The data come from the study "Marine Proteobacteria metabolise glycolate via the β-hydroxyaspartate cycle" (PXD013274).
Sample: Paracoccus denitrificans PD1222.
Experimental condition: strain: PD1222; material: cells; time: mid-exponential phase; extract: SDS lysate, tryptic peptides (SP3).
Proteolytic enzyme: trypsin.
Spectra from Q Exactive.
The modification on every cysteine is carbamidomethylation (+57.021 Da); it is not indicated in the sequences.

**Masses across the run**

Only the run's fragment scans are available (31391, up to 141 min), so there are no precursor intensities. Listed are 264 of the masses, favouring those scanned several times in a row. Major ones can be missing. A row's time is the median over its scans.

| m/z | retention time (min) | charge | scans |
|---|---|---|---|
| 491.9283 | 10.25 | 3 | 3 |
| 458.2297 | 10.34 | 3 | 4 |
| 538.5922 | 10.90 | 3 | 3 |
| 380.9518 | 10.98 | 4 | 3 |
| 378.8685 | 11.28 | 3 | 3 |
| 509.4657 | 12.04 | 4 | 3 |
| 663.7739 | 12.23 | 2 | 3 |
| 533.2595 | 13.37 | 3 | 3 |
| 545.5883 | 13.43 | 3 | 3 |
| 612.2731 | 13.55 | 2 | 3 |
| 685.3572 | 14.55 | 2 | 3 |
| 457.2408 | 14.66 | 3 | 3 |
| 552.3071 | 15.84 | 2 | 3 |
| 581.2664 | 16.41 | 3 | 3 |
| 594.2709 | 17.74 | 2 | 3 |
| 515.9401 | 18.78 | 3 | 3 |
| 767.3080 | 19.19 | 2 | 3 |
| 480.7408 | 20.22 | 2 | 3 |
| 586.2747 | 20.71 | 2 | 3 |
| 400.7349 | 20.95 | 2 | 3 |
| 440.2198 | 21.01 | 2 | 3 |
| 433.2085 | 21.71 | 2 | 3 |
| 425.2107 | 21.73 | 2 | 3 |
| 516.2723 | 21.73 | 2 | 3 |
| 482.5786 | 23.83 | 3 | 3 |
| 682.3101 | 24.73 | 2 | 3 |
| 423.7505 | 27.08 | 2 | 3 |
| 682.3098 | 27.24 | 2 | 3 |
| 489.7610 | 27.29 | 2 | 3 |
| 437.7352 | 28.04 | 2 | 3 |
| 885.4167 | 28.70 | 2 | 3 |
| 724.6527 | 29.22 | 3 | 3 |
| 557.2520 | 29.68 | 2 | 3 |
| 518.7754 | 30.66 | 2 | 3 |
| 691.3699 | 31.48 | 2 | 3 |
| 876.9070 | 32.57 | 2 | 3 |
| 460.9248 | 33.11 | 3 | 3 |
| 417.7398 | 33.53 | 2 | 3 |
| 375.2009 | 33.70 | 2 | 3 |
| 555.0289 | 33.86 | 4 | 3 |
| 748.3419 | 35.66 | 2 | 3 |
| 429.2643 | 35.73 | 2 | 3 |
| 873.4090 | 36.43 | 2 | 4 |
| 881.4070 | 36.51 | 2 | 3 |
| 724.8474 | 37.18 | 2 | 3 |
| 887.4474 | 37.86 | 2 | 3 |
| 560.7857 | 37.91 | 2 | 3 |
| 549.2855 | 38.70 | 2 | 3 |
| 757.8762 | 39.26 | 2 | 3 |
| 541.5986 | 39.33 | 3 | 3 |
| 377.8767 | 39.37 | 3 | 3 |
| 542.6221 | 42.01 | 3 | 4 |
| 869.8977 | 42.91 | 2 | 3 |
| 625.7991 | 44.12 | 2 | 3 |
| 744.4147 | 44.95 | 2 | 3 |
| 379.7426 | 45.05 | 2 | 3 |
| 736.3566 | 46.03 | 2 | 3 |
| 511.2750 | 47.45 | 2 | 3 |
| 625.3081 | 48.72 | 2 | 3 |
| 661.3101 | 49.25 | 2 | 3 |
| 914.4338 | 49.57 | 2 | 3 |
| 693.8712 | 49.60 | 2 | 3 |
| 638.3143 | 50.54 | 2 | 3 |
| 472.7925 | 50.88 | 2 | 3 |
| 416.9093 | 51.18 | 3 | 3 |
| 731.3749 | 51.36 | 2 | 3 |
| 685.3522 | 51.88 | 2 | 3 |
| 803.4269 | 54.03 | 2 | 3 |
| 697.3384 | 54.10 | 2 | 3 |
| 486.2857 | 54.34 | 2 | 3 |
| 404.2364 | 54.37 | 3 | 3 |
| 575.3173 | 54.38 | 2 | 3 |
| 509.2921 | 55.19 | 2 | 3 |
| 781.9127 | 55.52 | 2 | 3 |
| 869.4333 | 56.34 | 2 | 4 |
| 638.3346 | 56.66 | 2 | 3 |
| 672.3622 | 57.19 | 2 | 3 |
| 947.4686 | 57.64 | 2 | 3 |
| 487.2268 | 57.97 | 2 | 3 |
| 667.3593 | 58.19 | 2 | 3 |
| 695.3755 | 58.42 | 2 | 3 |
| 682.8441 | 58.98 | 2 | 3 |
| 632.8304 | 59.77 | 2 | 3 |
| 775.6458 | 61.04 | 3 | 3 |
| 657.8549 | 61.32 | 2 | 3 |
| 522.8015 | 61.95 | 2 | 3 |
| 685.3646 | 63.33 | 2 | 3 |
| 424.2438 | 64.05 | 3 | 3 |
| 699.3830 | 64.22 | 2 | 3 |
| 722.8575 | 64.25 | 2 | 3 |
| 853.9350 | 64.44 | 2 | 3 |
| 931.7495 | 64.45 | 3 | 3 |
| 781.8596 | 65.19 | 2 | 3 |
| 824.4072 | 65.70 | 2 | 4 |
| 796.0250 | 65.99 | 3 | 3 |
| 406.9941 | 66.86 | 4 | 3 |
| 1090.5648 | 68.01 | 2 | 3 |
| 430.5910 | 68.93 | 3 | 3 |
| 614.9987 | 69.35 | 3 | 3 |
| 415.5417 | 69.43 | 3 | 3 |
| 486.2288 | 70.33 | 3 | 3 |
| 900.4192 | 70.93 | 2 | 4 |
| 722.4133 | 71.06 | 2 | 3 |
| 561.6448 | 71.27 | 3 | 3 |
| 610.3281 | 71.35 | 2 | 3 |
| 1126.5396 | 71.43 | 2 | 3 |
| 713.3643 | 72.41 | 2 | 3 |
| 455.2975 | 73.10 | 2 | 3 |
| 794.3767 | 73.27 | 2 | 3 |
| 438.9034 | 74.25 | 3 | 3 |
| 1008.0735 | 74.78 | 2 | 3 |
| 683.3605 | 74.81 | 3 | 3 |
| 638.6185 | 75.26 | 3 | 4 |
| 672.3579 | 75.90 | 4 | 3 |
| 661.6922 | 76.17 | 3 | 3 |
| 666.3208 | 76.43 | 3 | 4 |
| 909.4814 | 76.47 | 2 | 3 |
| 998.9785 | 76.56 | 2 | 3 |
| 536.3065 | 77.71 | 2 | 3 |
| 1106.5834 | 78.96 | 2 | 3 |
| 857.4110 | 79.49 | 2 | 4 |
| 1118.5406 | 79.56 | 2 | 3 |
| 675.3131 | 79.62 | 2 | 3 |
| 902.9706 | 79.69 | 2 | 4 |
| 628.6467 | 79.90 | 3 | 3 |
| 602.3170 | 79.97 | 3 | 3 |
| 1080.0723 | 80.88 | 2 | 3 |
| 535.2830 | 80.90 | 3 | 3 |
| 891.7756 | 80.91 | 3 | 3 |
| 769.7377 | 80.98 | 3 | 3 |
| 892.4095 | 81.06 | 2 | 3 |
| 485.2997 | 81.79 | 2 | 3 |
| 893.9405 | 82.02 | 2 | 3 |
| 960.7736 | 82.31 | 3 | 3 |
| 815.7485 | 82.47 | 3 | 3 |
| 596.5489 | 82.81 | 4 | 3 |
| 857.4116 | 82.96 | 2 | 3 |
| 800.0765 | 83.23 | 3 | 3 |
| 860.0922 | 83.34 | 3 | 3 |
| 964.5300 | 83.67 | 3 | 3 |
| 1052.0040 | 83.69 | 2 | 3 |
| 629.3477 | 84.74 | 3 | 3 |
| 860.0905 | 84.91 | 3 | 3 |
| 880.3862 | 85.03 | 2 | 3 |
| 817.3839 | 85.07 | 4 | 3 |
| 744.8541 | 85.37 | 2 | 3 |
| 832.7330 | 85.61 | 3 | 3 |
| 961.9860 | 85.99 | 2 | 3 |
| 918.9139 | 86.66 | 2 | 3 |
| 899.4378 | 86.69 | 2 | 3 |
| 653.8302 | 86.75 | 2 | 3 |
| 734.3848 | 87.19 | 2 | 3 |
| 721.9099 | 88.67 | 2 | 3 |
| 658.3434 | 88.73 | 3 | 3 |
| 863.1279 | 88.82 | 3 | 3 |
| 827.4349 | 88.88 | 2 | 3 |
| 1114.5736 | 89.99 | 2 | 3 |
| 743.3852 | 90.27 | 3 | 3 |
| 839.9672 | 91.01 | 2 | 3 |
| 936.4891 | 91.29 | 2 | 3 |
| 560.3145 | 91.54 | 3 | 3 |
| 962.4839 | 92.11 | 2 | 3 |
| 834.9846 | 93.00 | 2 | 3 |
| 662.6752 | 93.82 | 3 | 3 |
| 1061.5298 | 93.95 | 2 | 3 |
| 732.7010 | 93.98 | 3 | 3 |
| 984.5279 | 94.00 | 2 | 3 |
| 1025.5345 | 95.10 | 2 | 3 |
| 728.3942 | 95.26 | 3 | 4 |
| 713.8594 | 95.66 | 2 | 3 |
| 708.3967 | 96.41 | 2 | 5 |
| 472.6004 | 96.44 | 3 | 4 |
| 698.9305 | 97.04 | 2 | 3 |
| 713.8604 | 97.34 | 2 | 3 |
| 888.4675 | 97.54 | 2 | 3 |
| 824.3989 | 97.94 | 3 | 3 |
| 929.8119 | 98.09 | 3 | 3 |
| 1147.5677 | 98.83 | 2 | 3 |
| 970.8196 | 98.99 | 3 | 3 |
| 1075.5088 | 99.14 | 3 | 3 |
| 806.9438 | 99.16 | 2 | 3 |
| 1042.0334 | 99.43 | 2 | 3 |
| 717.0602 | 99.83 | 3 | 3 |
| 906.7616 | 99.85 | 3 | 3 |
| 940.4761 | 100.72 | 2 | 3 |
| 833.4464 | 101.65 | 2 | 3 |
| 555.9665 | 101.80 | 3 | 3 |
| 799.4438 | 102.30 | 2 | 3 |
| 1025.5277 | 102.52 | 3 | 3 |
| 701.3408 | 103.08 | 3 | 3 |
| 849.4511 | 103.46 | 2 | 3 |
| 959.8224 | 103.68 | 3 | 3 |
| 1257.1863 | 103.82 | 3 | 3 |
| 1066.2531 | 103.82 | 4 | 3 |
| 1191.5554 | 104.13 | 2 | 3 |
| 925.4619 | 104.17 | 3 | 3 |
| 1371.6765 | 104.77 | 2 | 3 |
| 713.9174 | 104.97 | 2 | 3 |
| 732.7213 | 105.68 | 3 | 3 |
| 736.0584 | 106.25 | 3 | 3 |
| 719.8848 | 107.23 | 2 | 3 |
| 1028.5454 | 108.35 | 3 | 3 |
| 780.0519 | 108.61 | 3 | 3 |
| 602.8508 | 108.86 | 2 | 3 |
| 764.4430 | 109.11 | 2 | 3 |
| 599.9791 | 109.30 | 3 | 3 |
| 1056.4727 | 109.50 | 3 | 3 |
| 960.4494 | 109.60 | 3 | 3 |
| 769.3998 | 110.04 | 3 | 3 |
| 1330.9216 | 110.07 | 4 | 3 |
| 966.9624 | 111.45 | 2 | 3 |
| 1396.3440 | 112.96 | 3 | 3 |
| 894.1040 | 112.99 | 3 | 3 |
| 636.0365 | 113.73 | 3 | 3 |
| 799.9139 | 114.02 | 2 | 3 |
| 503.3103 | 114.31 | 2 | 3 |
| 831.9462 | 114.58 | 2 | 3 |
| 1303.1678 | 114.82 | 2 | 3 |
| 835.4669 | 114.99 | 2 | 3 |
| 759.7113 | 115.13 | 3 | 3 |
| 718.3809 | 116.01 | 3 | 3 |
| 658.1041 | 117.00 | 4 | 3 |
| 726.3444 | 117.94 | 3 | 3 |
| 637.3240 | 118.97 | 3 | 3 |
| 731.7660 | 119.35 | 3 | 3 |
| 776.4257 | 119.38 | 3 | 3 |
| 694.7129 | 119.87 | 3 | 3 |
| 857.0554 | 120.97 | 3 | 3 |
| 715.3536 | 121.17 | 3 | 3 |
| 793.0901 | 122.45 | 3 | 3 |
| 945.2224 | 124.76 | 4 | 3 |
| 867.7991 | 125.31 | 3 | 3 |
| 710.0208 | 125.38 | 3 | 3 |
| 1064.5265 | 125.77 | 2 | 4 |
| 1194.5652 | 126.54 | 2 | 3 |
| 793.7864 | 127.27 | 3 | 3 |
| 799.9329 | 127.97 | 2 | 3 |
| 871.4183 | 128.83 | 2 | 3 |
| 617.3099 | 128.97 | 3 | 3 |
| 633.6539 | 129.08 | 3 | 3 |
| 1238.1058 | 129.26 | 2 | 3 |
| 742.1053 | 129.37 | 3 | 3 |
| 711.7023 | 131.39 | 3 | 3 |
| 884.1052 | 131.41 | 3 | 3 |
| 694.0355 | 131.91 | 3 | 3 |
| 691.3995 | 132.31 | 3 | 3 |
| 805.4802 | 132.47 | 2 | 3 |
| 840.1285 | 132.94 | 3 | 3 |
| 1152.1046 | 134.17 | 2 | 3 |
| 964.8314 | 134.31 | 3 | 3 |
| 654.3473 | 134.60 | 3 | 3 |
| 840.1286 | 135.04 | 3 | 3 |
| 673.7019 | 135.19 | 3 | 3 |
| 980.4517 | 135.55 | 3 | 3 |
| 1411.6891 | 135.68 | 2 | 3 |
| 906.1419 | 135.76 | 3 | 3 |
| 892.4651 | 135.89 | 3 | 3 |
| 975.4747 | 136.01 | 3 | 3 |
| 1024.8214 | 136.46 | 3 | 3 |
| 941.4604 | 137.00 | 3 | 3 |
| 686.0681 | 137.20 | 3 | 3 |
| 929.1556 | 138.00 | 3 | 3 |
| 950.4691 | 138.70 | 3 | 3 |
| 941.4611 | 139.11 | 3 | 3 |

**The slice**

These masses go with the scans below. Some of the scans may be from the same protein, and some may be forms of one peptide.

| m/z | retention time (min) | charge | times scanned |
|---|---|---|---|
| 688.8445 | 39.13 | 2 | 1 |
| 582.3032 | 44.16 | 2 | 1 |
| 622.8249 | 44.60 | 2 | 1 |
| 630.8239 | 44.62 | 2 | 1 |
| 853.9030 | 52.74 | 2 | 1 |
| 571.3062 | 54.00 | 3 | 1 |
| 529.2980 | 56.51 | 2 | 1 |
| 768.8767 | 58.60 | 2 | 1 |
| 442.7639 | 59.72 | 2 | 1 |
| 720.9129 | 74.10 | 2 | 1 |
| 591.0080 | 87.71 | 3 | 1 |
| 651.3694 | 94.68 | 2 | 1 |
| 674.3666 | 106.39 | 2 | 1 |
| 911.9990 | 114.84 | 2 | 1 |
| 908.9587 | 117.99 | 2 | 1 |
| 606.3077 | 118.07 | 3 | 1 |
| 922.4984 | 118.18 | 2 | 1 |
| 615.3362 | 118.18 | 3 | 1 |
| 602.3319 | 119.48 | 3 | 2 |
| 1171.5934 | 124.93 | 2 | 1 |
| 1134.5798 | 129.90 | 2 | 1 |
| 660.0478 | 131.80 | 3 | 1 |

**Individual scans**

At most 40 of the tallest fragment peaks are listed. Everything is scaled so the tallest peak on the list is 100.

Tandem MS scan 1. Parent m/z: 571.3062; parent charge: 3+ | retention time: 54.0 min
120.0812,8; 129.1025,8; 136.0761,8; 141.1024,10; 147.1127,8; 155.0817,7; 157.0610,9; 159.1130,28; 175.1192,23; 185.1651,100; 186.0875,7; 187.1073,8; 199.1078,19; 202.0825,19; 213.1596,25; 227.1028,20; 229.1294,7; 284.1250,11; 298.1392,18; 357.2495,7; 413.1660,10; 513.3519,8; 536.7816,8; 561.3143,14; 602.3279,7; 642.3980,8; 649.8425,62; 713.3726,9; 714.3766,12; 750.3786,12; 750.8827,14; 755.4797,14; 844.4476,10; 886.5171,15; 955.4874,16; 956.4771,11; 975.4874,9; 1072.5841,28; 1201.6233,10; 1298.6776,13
Best hit: VISNPEGEMLERPLK (almost certain, 99%)
Explained peaks: 147.1127: y1, 357.2495: y3, 513.3519: y4, 642.3980: y5, 755.4797: y6, 886.5171: y7, 1072.5841: y9, 1201.6233: y10, 1298.6776: y11, 649.8425: y11²⁺, 750.3786: y13²⁺, 213.1596: b2, 129.1025: y1-H2O, 185.1651: a2, 199.1078: int. PE-CO, 202.0825: int. SN, 227.1028: int. PE, 284.1250: int. PEG, 413.1660: int. PEGE, 750.8827: y13²⁺ 13C

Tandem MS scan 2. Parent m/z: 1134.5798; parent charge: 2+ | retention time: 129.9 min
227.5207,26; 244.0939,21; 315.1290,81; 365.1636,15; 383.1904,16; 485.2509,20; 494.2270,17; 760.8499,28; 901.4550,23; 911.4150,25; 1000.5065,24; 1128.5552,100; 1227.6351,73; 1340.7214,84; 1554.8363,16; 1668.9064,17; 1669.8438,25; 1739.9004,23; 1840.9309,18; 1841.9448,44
Best hit: QDAITADNVLVQVETSVFYR (almost certain, 99%)
Explained peaks: 485.2509: y3, 901.4550: y7, 1000.5065: y8, 1128.5552: y9, 1227.6351: y10, 1340.7214: y11, 1739.9004: y15, 1840.9309: y16, 244.0939: b2, 315.1290: b3, 911.4150: b9-NH3

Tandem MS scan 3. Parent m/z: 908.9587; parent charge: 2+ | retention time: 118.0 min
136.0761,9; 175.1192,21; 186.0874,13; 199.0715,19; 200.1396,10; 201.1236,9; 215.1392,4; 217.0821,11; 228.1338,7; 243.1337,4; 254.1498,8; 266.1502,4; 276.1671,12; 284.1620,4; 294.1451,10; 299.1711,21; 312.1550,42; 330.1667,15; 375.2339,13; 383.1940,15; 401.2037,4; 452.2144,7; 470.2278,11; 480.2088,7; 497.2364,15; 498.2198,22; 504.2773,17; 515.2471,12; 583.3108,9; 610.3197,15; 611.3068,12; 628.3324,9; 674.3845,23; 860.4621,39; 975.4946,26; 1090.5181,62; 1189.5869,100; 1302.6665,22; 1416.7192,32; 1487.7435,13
Best hit: ESLANIVDDWGIEVTR (almost certain, 99%)
Explained peaks: 175.1192: y1, 276.1671: y2, 375.2339: y3, 504.2773: y4, 674.3845: y6, 860.4621: y7, 975.4946: y8, 1090.5181: y9, 1189.5869: y10, 1302.6665: y11, 1416.7192: y12, 1487.7435: y13, 217.0821: b2, 330.1667: b3, 401.2037: b4, 515.2471: b5, 628.3324: b6, 199.0715: b2-H2O, 312.1550: b3-H2O, 383.1940: b4-H2O, 497.2364: b5-H2O, 498.2198: b5-NH3, 610.3197: b6-H2O, 611.3068: b6-NH3, 186.0874: int. AN, 200.1396: int. NI-CO, 201.1236: int. SL, 215.1392: int. IE-CO, 228.1338: int. NI, 243.1337: int. IE, 299.1711: int. LAN

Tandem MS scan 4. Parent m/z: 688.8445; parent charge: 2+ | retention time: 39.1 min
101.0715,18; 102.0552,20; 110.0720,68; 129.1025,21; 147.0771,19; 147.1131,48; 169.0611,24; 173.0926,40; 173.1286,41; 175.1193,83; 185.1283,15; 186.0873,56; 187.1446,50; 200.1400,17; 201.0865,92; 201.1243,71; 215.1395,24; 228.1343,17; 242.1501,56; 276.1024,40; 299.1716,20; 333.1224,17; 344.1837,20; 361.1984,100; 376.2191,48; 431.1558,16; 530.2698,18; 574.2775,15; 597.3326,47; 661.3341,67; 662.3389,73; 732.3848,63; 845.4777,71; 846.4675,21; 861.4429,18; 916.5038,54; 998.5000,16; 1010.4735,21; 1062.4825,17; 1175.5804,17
Best hit: GQM(ox)QAIEQVSAAK (almost certain, 99%)
Explained peaks: 147.1131: y1, 376.2191: y4, 732.3848: y7, 845.4777: y8, 916.5038: y9, 186.0873: b2, 333.1224: b3, 129.1025: y1-H2O, 200.1400: y2-H2O, 201.1243: y2-NH3, 169.0611: b2-NH3, 101.0715: immonium Q, 102.0552: immonium E

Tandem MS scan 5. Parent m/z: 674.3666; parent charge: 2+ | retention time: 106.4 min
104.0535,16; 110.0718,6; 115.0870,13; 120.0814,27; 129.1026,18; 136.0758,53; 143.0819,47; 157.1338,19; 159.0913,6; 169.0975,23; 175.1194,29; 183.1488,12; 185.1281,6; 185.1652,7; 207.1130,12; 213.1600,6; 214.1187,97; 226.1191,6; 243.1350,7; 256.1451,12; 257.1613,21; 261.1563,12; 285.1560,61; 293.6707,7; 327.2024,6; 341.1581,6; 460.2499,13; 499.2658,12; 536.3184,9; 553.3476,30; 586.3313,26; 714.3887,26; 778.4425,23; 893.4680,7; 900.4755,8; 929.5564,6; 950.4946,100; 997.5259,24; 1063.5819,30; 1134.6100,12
Best hit: AAAAIGDLETLFR (almost certain, 99%)
Explained peaks: 175.1194: y1, 536.3184: y4, 778.4425: y6, 893.4680: y7, 950.4946: y8, 1063.5819: y9, 1134.6100: y10, 143.0819: b2, 214.1187: b3, 285.1560: b4, 115.0870: a2, 257.1613: a4, 157.1338: int. AI-CO, 185.1281: int. AI, 243.1350: int. LE, 327.2024: int. AAAI, 120.0814: immonium F

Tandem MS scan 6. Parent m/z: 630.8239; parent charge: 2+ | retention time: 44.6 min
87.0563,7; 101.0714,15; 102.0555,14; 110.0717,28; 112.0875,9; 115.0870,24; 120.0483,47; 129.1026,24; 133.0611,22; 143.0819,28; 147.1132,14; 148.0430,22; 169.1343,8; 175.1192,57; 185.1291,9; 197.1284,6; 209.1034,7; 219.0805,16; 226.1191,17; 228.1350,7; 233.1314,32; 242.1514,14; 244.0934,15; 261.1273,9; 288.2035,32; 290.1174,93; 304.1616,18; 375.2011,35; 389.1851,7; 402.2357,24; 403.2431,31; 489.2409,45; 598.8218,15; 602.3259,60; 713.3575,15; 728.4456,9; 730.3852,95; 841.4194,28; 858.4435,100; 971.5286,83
Best hit: AAM(ox)LQQLNAER (almost certain, 99%)
Explained peaks: 175.1192: y1, 304.1616: y2, 375.2011: y3, 489.2409: y4, 602.3259: y5, 730.3852: y6, 858.4435: y7, 971.5286: y8, 143.0819: b2, 290.1174: b3, 713.3575: y6-NH3, 841.4194: y7-NH3, 226.1191: b3-CH4SO, 115.0870: a2, 598.8218: parent-CH4SO²⁺, 219.0805: int. AM(ox), 228.1350: int. LN, 233.1314: int. M(ox)L-CO, 242.1514: int. LQ, 261.1273: int. M(ox)L, 389.1851: int. M(ox)LQ, 87.0563: immonium N, 101.0714: immonium Q, 102.0555: immonium E, 112.0875: immonium R-NH3

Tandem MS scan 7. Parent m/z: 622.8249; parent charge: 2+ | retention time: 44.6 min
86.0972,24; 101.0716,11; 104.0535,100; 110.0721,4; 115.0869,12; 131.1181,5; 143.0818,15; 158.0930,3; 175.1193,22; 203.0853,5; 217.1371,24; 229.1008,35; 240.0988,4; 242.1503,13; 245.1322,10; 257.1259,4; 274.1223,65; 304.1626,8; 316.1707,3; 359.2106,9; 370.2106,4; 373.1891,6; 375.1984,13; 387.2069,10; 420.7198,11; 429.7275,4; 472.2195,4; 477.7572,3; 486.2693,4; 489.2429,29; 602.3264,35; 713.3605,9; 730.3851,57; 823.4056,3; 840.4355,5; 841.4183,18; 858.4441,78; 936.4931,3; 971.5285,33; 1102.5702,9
Compared with scan 6, this peptide measures about 16.00 Da lighter. Recurring here: scan 6's y1, y2, y3, y4, y5, y6, y7 and y8. Moved by the same mass: scan 6's b3 to 274.1223.
Best hit: AAMLQQLNAER (almost certain, 99%)
Explained peaks: 175.1193: y1, 304.1626: y2, 375.1984: y3, 489.2429: y4, 602.3264: y5, 730.3851: y6, 858.4441: y7, 429.7275: y7²⁺, 971.5285: y8, 486.2693: y8²⁺, 1102.5702: y9, 143.0818: b2, 274.1223: b3, 387.2069: b4, 158.0930: y1-NH3, 472.2195: y4-NH3, 713.3605: y6-NH3, 840.4355: y7-H2O, 841.4183: y7-NH3, 420.7198: y7-H2O²⁺, 477.7572: y8-NH3²⁺, 115.0869: a2, 359.2106: a4, 203.0853: int. AM, 217.1371: int. ML-CO, 242.1503: int. LQ, 245.1322: int. ML, 257.1259: int. QQ, 316.1707: int. AML, 370.2106: int. LQQ, 373.1891: int. MLQ, 86.0972: immonium L/I, 101.0716: immonium Q, 104.0535: immonium M

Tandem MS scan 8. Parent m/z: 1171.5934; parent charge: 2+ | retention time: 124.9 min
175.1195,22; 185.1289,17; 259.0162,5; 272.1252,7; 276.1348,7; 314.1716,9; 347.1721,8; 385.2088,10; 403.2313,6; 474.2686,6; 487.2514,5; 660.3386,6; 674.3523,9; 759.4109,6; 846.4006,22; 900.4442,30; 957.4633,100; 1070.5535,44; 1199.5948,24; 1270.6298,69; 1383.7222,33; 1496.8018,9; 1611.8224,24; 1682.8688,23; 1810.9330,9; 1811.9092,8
Best hit: IAEAFQADLLAELGPEAEALDR (almost certain, 99%)
Explained peaks: 175.1195: y1, 403.2313: y3, 474.2686: y4, 674.3523: y6, 900.4442: y8, 957.4633: y9, 1070.5535: y10, 1199.5948: y11, 1270.6298: y12, 1383.7222: y13, 1496.8018: y14, 1611.8224: y15, 1682.8688: y16, 1810.9330: y17, 185.1289: b2, 314.1716: b3, 385.2088: b4, 660.3386: b6, 846.4006: b8, 272.1252: int. AEA, 276.1348: int. FQ, 347.1721: int. AFQ

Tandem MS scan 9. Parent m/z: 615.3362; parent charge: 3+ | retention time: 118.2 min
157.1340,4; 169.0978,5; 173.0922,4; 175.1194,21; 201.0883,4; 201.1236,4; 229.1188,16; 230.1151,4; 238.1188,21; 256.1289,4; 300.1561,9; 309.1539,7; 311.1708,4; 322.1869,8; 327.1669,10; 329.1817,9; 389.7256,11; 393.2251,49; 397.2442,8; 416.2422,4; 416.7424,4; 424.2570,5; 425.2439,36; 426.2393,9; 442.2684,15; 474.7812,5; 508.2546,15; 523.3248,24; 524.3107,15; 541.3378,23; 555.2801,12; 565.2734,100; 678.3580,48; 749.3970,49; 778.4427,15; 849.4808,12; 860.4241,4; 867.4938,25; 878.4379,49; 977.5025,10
Best hit: QTVIVPASAVEALGDAFR (almost certain, 99%)
Explained peaks: 175.1194: y1, 322.1869: y2, 393.2251: y3, 508.2546: y4, 565.2734: y5, 678.3580: y6, 749.3970: y7, 878.4379: y8, 977.5025: y9, 230.1151: b2, 329.1817: b3, 442.2684: b4, 541.3378: b5, 867.4938: b9, 860.4241: y8-H2O, 311.1708: b3-H2O, 424.2570: b4-H2O, 425.2439: b4-NH3, 523.3248: b5-H2O, 524.3107: b5-NH3, 778.4427: b8-H2O, 849.4808: b9-H2O, 169.0978: int. PA, 173.0922: int. EA-CO, 201.0883: int. EA, 201.1236: int. TV, 229.1188: int. VE, 238.1188: int. PAS-H2O, 256.1289: int. PAS, 300.1561: int. AVE, 327.1669: int. PASA, 555.2801: int. PASAVE

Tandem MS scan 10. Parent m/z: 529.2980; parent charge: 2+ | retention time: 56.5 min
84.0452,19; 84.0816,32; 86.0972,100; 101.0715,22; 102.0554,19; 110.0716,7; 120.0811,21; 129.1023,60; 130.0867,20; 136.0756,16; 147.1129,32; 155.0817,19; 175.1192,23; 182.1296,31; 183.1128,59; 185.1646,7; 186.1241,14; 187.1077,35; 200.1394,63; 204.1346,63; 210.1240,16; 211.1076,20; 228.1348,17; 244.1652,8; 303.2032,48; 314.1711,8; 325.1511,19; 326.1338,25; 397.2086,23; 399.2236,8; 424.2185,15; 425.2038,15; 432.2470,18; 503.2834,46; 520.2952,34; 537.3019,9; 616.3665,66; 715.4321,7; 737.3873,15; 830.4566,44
Best hit: QVDVLAEVGK (almost certain, 99%)
Explained peaks: 147.1129: y1, 204.1346: y2, 303.2032: y3, 432.2470: y4, 503.2834: y5, 616.3665: y6, 715.4321: y7, 830.4566: y8, 228.1348: b2, 129.1023: y1-H2O, 130.0867: y1-NH3, 186.1241: y2-H2O, 187.1077: y2-NH3, 210.1240: b2-H2O, 211.1076: b2-NH3, 325.1511: b3-H2O, 326.1338: b3-NH3, 424.2185: b4-H2O, 425.2038: b4-NH3, 537.3019: b5-H2O, 737.3873: b7-H2O, 101.0715: a1, 200.1394: a2, 520.2952: parent-H2O²⁺, 314.1711: int. VDV, 399.2236: int. DVLA, 84.0452: immonium E-H2O, 84.0816: immonium K-NH3, 86.0972: immonium L/I, 102.0554: immonium E

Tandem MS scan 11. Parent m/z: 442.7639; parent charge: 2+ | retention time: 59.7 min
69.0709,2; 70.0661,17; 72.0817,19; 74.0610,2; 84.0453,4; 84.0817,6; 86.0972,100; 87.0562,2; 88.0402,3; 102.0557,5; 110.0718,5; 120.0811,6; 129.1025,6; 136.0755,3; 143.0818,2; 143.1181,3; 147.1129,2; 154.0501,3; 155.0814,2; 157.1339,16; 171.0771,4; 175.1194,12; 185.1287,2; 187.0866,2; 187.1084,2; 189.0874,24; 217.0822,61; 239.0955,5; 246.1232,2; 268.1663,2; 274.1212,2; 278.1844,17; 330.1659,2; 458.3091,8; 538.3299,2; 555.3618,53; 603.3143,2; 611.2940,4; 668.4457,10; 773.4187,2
Best hit: SELPGLLR (almost certain, 99%)
Explained peaks: 175.1194: y1, 458.3091: y4, 555.3618: y5, 278.1844: y5²⁺, 668.4457: y6, 217.0822: b2, 330.1659: b3, 538.3299: y5-NH3, 189.0874: a2, 155.0814: int. PG, 268.1663: int. LPG, 70.0661: immonium P, 84.0453: immonium E-H2O, 86.0972: immonium L/I, 102.0557: immonium E

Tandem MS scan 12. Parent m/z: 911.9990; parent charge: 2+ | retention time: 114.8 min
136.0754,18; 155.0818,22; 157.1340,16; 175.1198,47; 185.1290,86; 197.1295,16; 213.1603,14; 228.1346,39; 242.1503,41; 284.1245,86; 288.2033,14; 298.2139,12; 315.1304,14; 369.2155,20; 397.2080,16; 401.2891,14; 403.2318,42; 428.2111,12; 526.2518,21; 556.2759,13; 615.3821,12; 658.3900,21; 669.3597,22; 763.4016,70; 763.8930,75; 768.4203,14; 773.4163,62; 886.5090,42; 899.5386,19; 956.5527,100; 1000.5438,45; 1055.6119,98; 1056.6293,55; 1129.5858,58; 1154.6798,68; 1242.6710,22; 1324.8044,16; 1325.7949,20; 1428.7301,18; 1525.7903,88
Best hit: LALPGEIENLDQEILR (almost certain, 99%)
Explained peaks: 175.1198: y1, 288.2033: y2, 401.2891: y3, 658.3900: y5, 773.4163: y6, 886.5090: y7, 1000.5438: y8, 1129.5858: y9, 1242.6710: y10, 1428.7301: y12, 1525.7903: y13, 763.4016: y13²⁺, 185.1290: b2, 298.2139: b3, 157.1340: a2, 155.0818: int. PG, 228.1346: int. NL, 284.1245: int. PGE, 397.2080: int. LPGE, 526.2518: int. PGEIE

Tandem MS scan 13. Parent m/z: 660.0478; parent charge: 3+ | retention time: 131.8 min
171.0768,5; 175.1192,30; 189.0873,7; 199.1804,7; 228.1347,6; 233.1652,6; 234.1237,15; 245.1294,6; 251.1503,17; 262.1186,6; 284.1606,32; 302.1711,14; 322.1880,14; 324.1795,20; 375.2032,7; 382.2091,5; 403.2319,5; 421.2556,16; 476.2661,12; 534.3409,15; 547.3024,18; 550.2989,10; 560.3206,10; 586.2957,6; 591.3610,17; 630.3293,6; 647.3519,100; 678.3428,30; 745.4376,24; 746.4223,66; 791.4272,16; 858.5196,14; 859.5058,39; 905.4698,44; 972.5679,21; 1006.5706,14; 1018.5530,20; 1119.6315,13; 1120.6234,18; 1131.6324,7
Best hit: LHAVLGPGINFIVPFLDR (almost certain, 99%)
Explained peaks: 175.1192: y1, 403.2319: y3, 550.2989: y4, 647.3519: y5, 324.1795: y5²⁺, 746.4223: y6, 859.5058: y7, 1006.5706: y8, 1120.6234: y9, 251.1503: b2, 322.1880: b3, 421.2556: b4, 534.3409: b5, 591.3610: b6, 745.4376: b8, 858.5196: b9, 972.5679: b10, 1119.6315: b11, 560.3206: b11²⁺, 630.3293: y5-NH3, 228.1347: int. IN, 234.1237: int. NF-CO, 245.1294: int. PF, 262.1186: int. NF, 375.2032: int. INF, 382.2091: int. PGIN

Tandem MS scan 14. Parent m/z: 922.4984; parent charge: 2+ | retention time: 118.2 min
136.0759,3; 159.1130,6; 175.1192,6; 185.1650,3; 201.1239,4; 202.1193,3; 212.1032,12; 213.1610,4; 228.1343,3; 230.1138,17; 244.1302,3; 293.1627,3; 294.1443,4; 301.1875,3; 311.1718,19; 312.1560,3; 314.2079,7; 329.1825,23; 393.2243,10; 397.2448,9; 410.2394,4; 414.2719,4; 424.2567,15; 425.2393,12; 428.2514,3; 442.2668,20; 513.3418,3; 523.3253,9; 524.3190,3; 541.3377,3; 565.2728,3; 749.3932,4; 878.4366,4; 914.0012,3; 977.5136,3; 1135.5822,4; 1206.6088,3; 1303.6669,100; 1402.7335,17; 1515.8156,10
Same neutral mass as scan 9, at another charge and at about the same time. Shared peaks include scan 9's b4, b5, y1, y3, y5, y7, y8 and y9.
Best hit: QTVIVPASAVEALGDAFR (almost certain, 99%)
Explained peaks: 175.1192: y1, 393.2243: y3, 565.2728: y5, 749.3932: y7, 878.4366: y8, 977.5136: y9, 1135.5822: y11, 1206.6088: y12, 1303.6669: y13, 1402.7335: y14, 1515.8156: y15, 230.1138: b2, 329.1825: b3, 442.2668: b4, 541.3377: b5, 212.1032: b2-H2O, 311.1718: b3-H2O, 312.1560: b3-NH3, 424.2567: b4-H2O, 425.2393: b4-NH3, 523.3253: b5-H2O, 202.1193: a2, 301.1875: a3, 414.2719: a4, 513.3418: a5, 185.1650: int. VI-CO, 201.1239: int. TV, 213.1610: int. VI, 314.2079: int. TVI

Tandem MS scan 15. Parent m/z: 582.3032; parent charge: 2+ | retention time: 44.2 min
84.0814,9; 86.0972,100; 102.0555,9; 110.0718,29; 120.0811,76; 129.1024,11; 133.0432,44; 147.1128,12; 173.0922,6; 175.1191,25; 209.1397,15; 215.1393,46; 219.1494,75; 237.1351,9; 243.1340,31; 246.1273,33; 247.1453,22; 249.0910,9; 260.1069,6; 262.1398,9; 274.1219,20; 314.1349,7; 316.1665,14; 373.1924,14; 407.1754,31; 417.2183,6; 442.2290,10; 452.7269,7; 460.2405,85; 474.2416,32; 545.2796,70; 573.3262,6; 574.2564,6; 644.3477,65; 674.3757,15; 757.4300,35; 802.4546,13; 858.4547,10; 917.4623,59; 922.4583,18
Best hit: FVCLVAGNQR (almost certain, 99%)
Explained peaks: 175.1191: y1, 417.2183: y3, 474.2416: y4, 545.2796: y5, 644.3477: y6, 757.4300: y7, 917.4623: y8, 247.1453: b2, 407.1754: b3, 219.1494: a2, 246.1273: int. CL-CO, 260.1069: int. VC, 274.1219: int. CL, 373.1924: int. VCL, 86.0972: immonium L/I, 120.0811: immonium F, 133.0432: immonium C(cam)
Probable co-eluting peptide: IETM(ox)TIPTDK (2+, m/z 582.79): 147.1128: y1, 243.1340: b2, 262.1398: y2, 460.2405: y4, 573.3262: y5, 674.3757: y6, 922.4583: y8

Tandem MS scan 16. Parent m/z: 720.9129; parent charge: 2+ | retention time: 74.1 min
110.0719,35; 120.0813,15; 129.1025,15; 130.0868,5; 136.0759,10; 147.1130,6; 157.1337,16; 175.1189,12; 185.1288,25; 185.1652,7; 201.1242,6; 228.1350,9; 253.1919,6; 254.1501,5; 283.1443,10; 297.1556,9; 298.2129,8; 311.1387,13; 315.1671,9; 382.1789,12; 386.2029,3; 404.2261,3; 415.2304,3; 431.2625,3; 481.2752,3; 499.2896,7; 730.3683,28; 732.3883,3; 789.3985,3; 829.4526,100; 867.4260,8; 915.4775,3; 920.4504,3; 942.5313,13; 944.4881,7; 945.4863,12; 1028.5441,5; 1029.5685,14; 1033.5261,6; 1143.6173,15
Best hit: ALLNSLPSQISAAR (almost certain, 99%)
Explained peaks: 175.1189: y1, 404.2261: y4, 829.4526: y8, 415.2304: y8²⁺, 942.5313: y9, 1029.5685: y10, 1143.6173: y11, 185.1288: b2, 298.2129: b3, 499.2896: b5, 481.2752: b5-H2O, 157.1337: a2, 201.1242: int. SL, 228.1350: int. LN, 297.1556: int. LNS-H2O, 315.1671: int. LNS

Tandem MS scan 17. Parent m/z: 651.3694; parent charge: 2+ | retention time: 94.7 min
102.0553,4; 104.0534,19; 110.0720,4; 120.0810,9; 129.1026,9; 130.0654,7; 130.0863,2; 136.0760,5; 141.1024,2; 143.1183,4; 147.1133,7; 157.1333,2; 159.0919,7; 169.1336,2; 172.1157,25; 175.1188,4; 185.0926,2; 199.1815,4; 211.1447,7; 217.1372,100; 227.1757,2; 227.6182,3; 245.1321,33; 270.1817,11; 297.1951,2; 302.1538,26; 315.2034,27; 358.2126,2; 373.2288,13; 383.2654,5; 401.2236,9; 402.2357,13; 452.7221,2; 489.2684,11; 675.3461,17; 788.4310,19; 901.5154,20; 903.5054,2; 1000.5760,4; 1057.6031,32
Best hit: MIGVILWSSPAK (almost certain, 99%)
Explained peaks: 147.1133: y1, 315.2034: y3, 402.2357: y4, 489.2684: y5, 675.3461: y6, 788.4310: y7, 901.5154: y8, 1000.5760: y9, 1057.6031: y10, 245.1321: b2, 302.1538: b3, 401.2236: b4, 129.1026: y1-H2O, 130.0863: y1-NH3, 297.1951: y3-H2O, 217.1372: a2, 373.2288: a4, 185.0926: int. SP, 199.1815: int. IL-CO, 227.1757: int. IL, 270.1817: int. IGV, 383.2654: int. IGVI, 104.0534: immonium M, 159.0919: immonium W

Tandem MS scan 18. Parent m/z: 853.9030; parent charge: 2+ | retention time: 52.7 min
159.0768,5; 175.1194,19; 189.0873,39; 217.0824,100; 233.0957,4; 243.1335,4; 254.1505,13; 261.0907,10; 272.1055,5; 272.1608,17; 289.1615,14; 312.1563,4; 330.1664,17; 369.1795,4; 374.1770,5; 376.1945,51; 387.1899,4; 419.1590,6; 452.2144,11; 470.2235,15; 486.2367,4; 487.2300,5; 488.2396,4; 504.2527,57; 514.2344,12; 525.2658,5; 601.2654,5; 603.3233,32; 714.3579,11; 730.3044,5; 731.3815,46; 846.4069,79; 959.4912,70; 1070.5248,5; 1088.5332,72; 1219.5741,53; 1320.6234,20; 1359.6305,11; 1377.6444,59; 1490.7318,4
Best hit: SEIGTMELDQVQSNR (almost certain, 99%)
Explained peaks: 175.1194: y1, 289.1615: y2, 376.1945: y3, 504.2527: y4, 603.3233: y5, 731.3815: y6, 846.4069: y7, 959.4912: y8, 1088.5332: y9, 1219.5741: y10, 1320.6234: y11, 1377.6444: y12, 1490.7318: y13, 217.0824: b2, 330.1664: b3, 387.1899: b4, 488.2396: b5, 487.2300: y4-NH3, 714.3579: y6-NH3, 1070.5248: y9-H2O, 1359.6305: y12-H2O, 312.1563: b3-H2O, 369.1795: b4-H2O, 470.2235: b5-H2O, 601.2654: b6-H2O, 730.3044: b7-H2O, 189.0873: a2, 159.0768: int. GT, 233.0957: int. TM, 243.1335: int. EI, 254.1505: int. IGT-H2O, 261.0907: int. ME, 272.1608: int. IGT, 374.1770: int. MEL, 419.1590: int. GTME

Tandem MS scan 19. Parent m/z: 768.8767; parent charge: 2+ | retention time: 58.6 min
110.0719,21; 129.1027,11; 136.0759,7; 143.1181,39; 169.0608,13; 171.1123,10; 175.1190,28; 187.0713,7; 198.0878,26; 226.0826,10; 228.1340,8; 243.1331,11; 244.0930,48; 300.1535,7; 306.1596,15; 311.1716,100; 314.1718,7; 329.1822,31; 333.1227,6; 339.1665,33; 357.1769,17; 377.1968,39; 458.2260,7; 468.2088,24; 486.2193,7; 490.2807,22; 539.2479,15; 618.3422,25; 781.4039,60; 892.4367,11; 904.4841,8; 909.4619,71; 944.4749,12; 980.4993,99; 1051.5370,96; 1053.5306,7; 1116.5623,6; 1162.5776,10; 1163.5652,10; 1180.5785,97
Best hit: EGGIEAAQYQIAMR (almost certain, 99%)
Explained peaks: 175.1190: y1, 306.1596: y2, 377.1968: y3, 490.2807: y4, 618.3422: y5, 781.4039: y6, 909.4619: y7, 980.4993: y8, 1051.5370: y9, 1180.5785: y10, 187.0713: b2, 244.0930: b3, 357.1769: b4, 486.2193: b5, 892.4367: y7-NH3, 1162.5776: y10-H2O, 169.0608: b2-H2O, 226.0826: b3-H2O, 339.1665: b4-H2O, 468.2088: b5-H2O, 539.2479: b6-H2O, 329.1822: a4, 458.2260: a5, 143.1181: int. GI-CO, 171.1123: int. GI, 228.1340: int. GGI, 243.1331: int. IE, 300.1535: int. GIE, 314.1718: int. IEA, 136.0759: immonium Y

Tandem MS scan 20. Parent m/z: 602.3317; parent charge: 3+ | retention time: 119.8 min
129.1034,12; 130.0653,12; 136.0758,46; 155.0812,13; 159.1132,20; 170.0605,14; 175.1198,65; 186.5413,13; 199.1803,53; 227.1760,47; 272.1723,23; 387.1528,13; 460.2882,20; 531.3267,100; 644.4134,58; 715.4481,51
Best hit: LLADAEAYATAAIATAIR (highly likely, 90%)
Explained peaks: 175.1198: y1, 460.2882: y4, 531.3267: y5, 644.4134: y6, 715.4481: y7, 227.1760: b2, 199.1803: a2, 387.1528: int. ADAE, 136.0758: immonium Y

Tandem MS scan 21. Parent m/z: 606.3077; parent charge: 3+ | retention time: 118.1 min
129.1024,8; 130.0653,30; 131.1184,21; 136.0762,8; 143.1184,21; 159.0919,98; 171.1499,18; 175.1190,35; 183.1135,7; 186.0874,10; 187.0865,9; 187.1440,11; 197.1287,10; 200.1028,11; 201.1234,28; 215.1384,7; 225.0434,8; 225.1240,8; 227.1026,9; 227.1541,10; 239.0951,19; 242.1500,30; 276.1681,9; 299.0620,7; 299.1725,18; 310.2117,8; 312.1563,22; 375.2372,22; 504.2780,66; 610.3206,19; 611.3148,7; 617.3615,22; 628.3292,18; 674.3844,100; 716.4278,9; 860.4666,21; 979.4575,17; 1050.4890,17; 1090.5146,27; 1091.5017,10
Same neutral mass as scan 3, in a different charge state and at about the same time. Shared peaks include scan 3's b6, y1, y2, y3, y4, y6, y7 and y9.
Best hit: ESLANIVDDWGIEVTR (almost certain, 99%)
Explained peaks: 175.1190: y1, 276.1681: y2, 375.2372: y3, 504.2780: y4, 617.3615: y5, 674.3844: y6, 860.4666: y7, 1090.5146: y9, 628.3292: b6, 312.1563: b3-H2O, 610.3206: b6-H2O, 183.1135: int. SL-H2O, 186.0874: int. AN, 201.1234: int. SL, 299.1725: int. LAN, 159.0919: immonium W

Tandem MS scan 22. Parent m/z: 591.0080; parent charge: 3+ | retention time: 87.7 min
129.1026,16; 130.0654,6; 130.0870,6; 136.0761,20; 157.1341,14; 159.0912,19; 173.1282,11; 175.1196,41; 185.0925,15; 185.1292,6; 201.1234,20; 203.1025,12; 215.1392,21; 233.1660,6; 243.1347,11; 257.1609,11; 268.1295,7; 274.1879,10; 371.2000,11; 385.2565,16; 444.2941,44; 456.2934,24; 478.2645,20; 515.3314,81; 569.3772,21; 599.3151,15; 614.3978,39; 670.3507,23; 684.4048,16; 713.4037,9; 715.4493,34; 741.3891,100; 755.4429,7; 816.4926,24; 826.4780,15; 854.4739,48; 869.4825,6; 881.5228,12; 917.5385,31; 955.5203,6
Best hit: IRDVDAAITTTVAGIVR (almost certain, 99%)
Explained peaks: 175.1196: y1, 274.1879: y2, 444.2941: y4, 515.3314: y5, 614.3978: y6, 715.4493: y7, 816.4926: y8, 917.5385: y9, 599.3151: b5, 670.3507: b6, 741.3891: b7, 371.2000: b7²⁺, 854.4739: b8, 955.5203: b9, 478.2645: b9²⁺, 257.1609: y2-NH3, 826.4780: a8, 157.1341: int. AI-CO, 173.1282: int. TV-CO, 185.0925: int. TT-H2O, 185.1292: int. AI, 201.1234: int. TV, 203.1025: int. TT, 215.1392: int. IT
Probable co-eluting peptide: LETEIDAMNADLAPLR (3+, m/z 591.30): 243.1347: b2, 385.2565: y3, 456.2934: y4, 569.3772: y5, 684.4048: y6, 755.4429: y7, 869.4825: y8

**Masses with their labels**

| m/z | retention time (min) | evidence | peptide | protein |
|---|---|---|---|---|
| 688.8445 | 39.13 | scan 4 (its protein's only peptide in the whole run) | GQM(ox)QAIEQVSAAK | Lipoprotein, putative (A1B6M1) (rests on one peptide) |
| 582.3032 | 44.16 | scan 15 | FVCLVAGNQR | Uncharacterized protein (A1B419) |
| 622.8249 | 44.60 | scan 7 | AAMLQQLNAER | SPFH domain, Band 7 family protein (A1AY30) |
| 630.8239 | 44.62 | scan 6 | AAM(ox)LQQLNAER | SPFH domain, Band 7 family protein (A1AY30) |
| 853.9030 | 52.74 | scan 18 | SEIGTMELDQVQSNR | SPFH domain, Band 7 family protein (A1AY30) |
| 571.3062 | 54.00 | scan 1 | VISNPEGEMLERPLK | Uncharacterized protein (A1B419) |
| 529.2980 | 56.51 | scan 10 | QVDVLAEVGK | SPFH domain, Band 7 family protein (A1AY30) |
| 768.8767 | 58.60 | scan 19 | EGGIEAAQYQIAMR | SPFH domain, Band 7 family protein (A1AY30) |
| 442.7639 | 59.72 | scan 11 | SELPGLLR | Uncharacterized protein (A1B419) |
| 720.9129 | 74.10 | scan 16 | ALLNSLPSQISAAR | Putative chromosome segregation SMC protein (A1B280) |
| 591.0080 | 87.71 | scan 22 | IRDVDAAITTTVAGIVR | SPFH domain, Band 7 family protein (A1AY30) |
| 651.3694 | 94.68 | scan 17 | MIGVILWSSPAK | Uncharacterized protein (A1B419) |
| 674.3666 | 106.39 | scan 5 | AAAAIGDLETLFR | Putative chromosome segregation SMC protein (A1B280) |
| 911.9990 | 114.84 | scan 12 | LALPGEIENLDQEILR | Putative chromosome segregation SMC protein (A1B280) |
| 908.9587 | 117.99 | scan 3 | ESLANIVDDWGIEVTR | SPFH domain, Band 7 family protein (A1AY30) |
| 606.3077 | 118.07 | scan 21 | ESLANIVDDWGIEVTR | SPFH domain, Band 7 family protein (A1AY30) |
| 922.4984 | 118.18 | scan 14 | QTVIVPASAVEALGDAFR | SPFH domain, Band 7 family protein (A1AY30) |
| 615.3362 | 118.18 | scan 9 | QTVIVPASAVEALGDAFR | SPFH domain, Band 7 family protein (A1AY30) |
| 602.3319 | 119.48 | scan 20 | LLADAEAYATAAIATAIR | SPFH domain, Band 7 family protein (A1AY30) |
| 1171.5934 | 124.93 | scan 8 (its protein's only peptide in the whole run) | IAEAFQADLLAELGPEAEALDR | Transcriptional regulator, MarR family (A1B0I1) (rests on one peptide) |
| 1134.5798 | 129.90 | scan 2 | QDAITADNVLVQVETSVFYR | SPFH domain, Band 7 family protein (A1AY30) |
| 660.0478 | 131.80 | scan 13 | LHAVLGPGINFIVPFLDR | SPFH domain, Band 7 family protein (A1AY30) |

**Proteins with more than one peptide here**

- Scans 1, 11, 15 and 17: 4 peptides of Uncharacterized protein (Pden_2171, A1B419). These scans cover residues 1-12, 62-79 and 94-108 of its 113 residues.
- Scans 2, 3, 6, 7, 9, 10, 13, 14, 18, 19, 20, 21 and 22: 10 peptides of SPFH domain, Band 7 family protein (Pden_0057, A1AY30). These scans cover residues 47-64, 81-100, 111-142, 151-166, 180-190, 226-267 and 272-289 of its 295 residues.
- Scans 5, 12 and 16: 3 peptides of Putative chromosome segregation SMC protein (Pden_1524, A1B280). These scans cover residues 337-350, 414-429 and 503-515 of its 653 residues.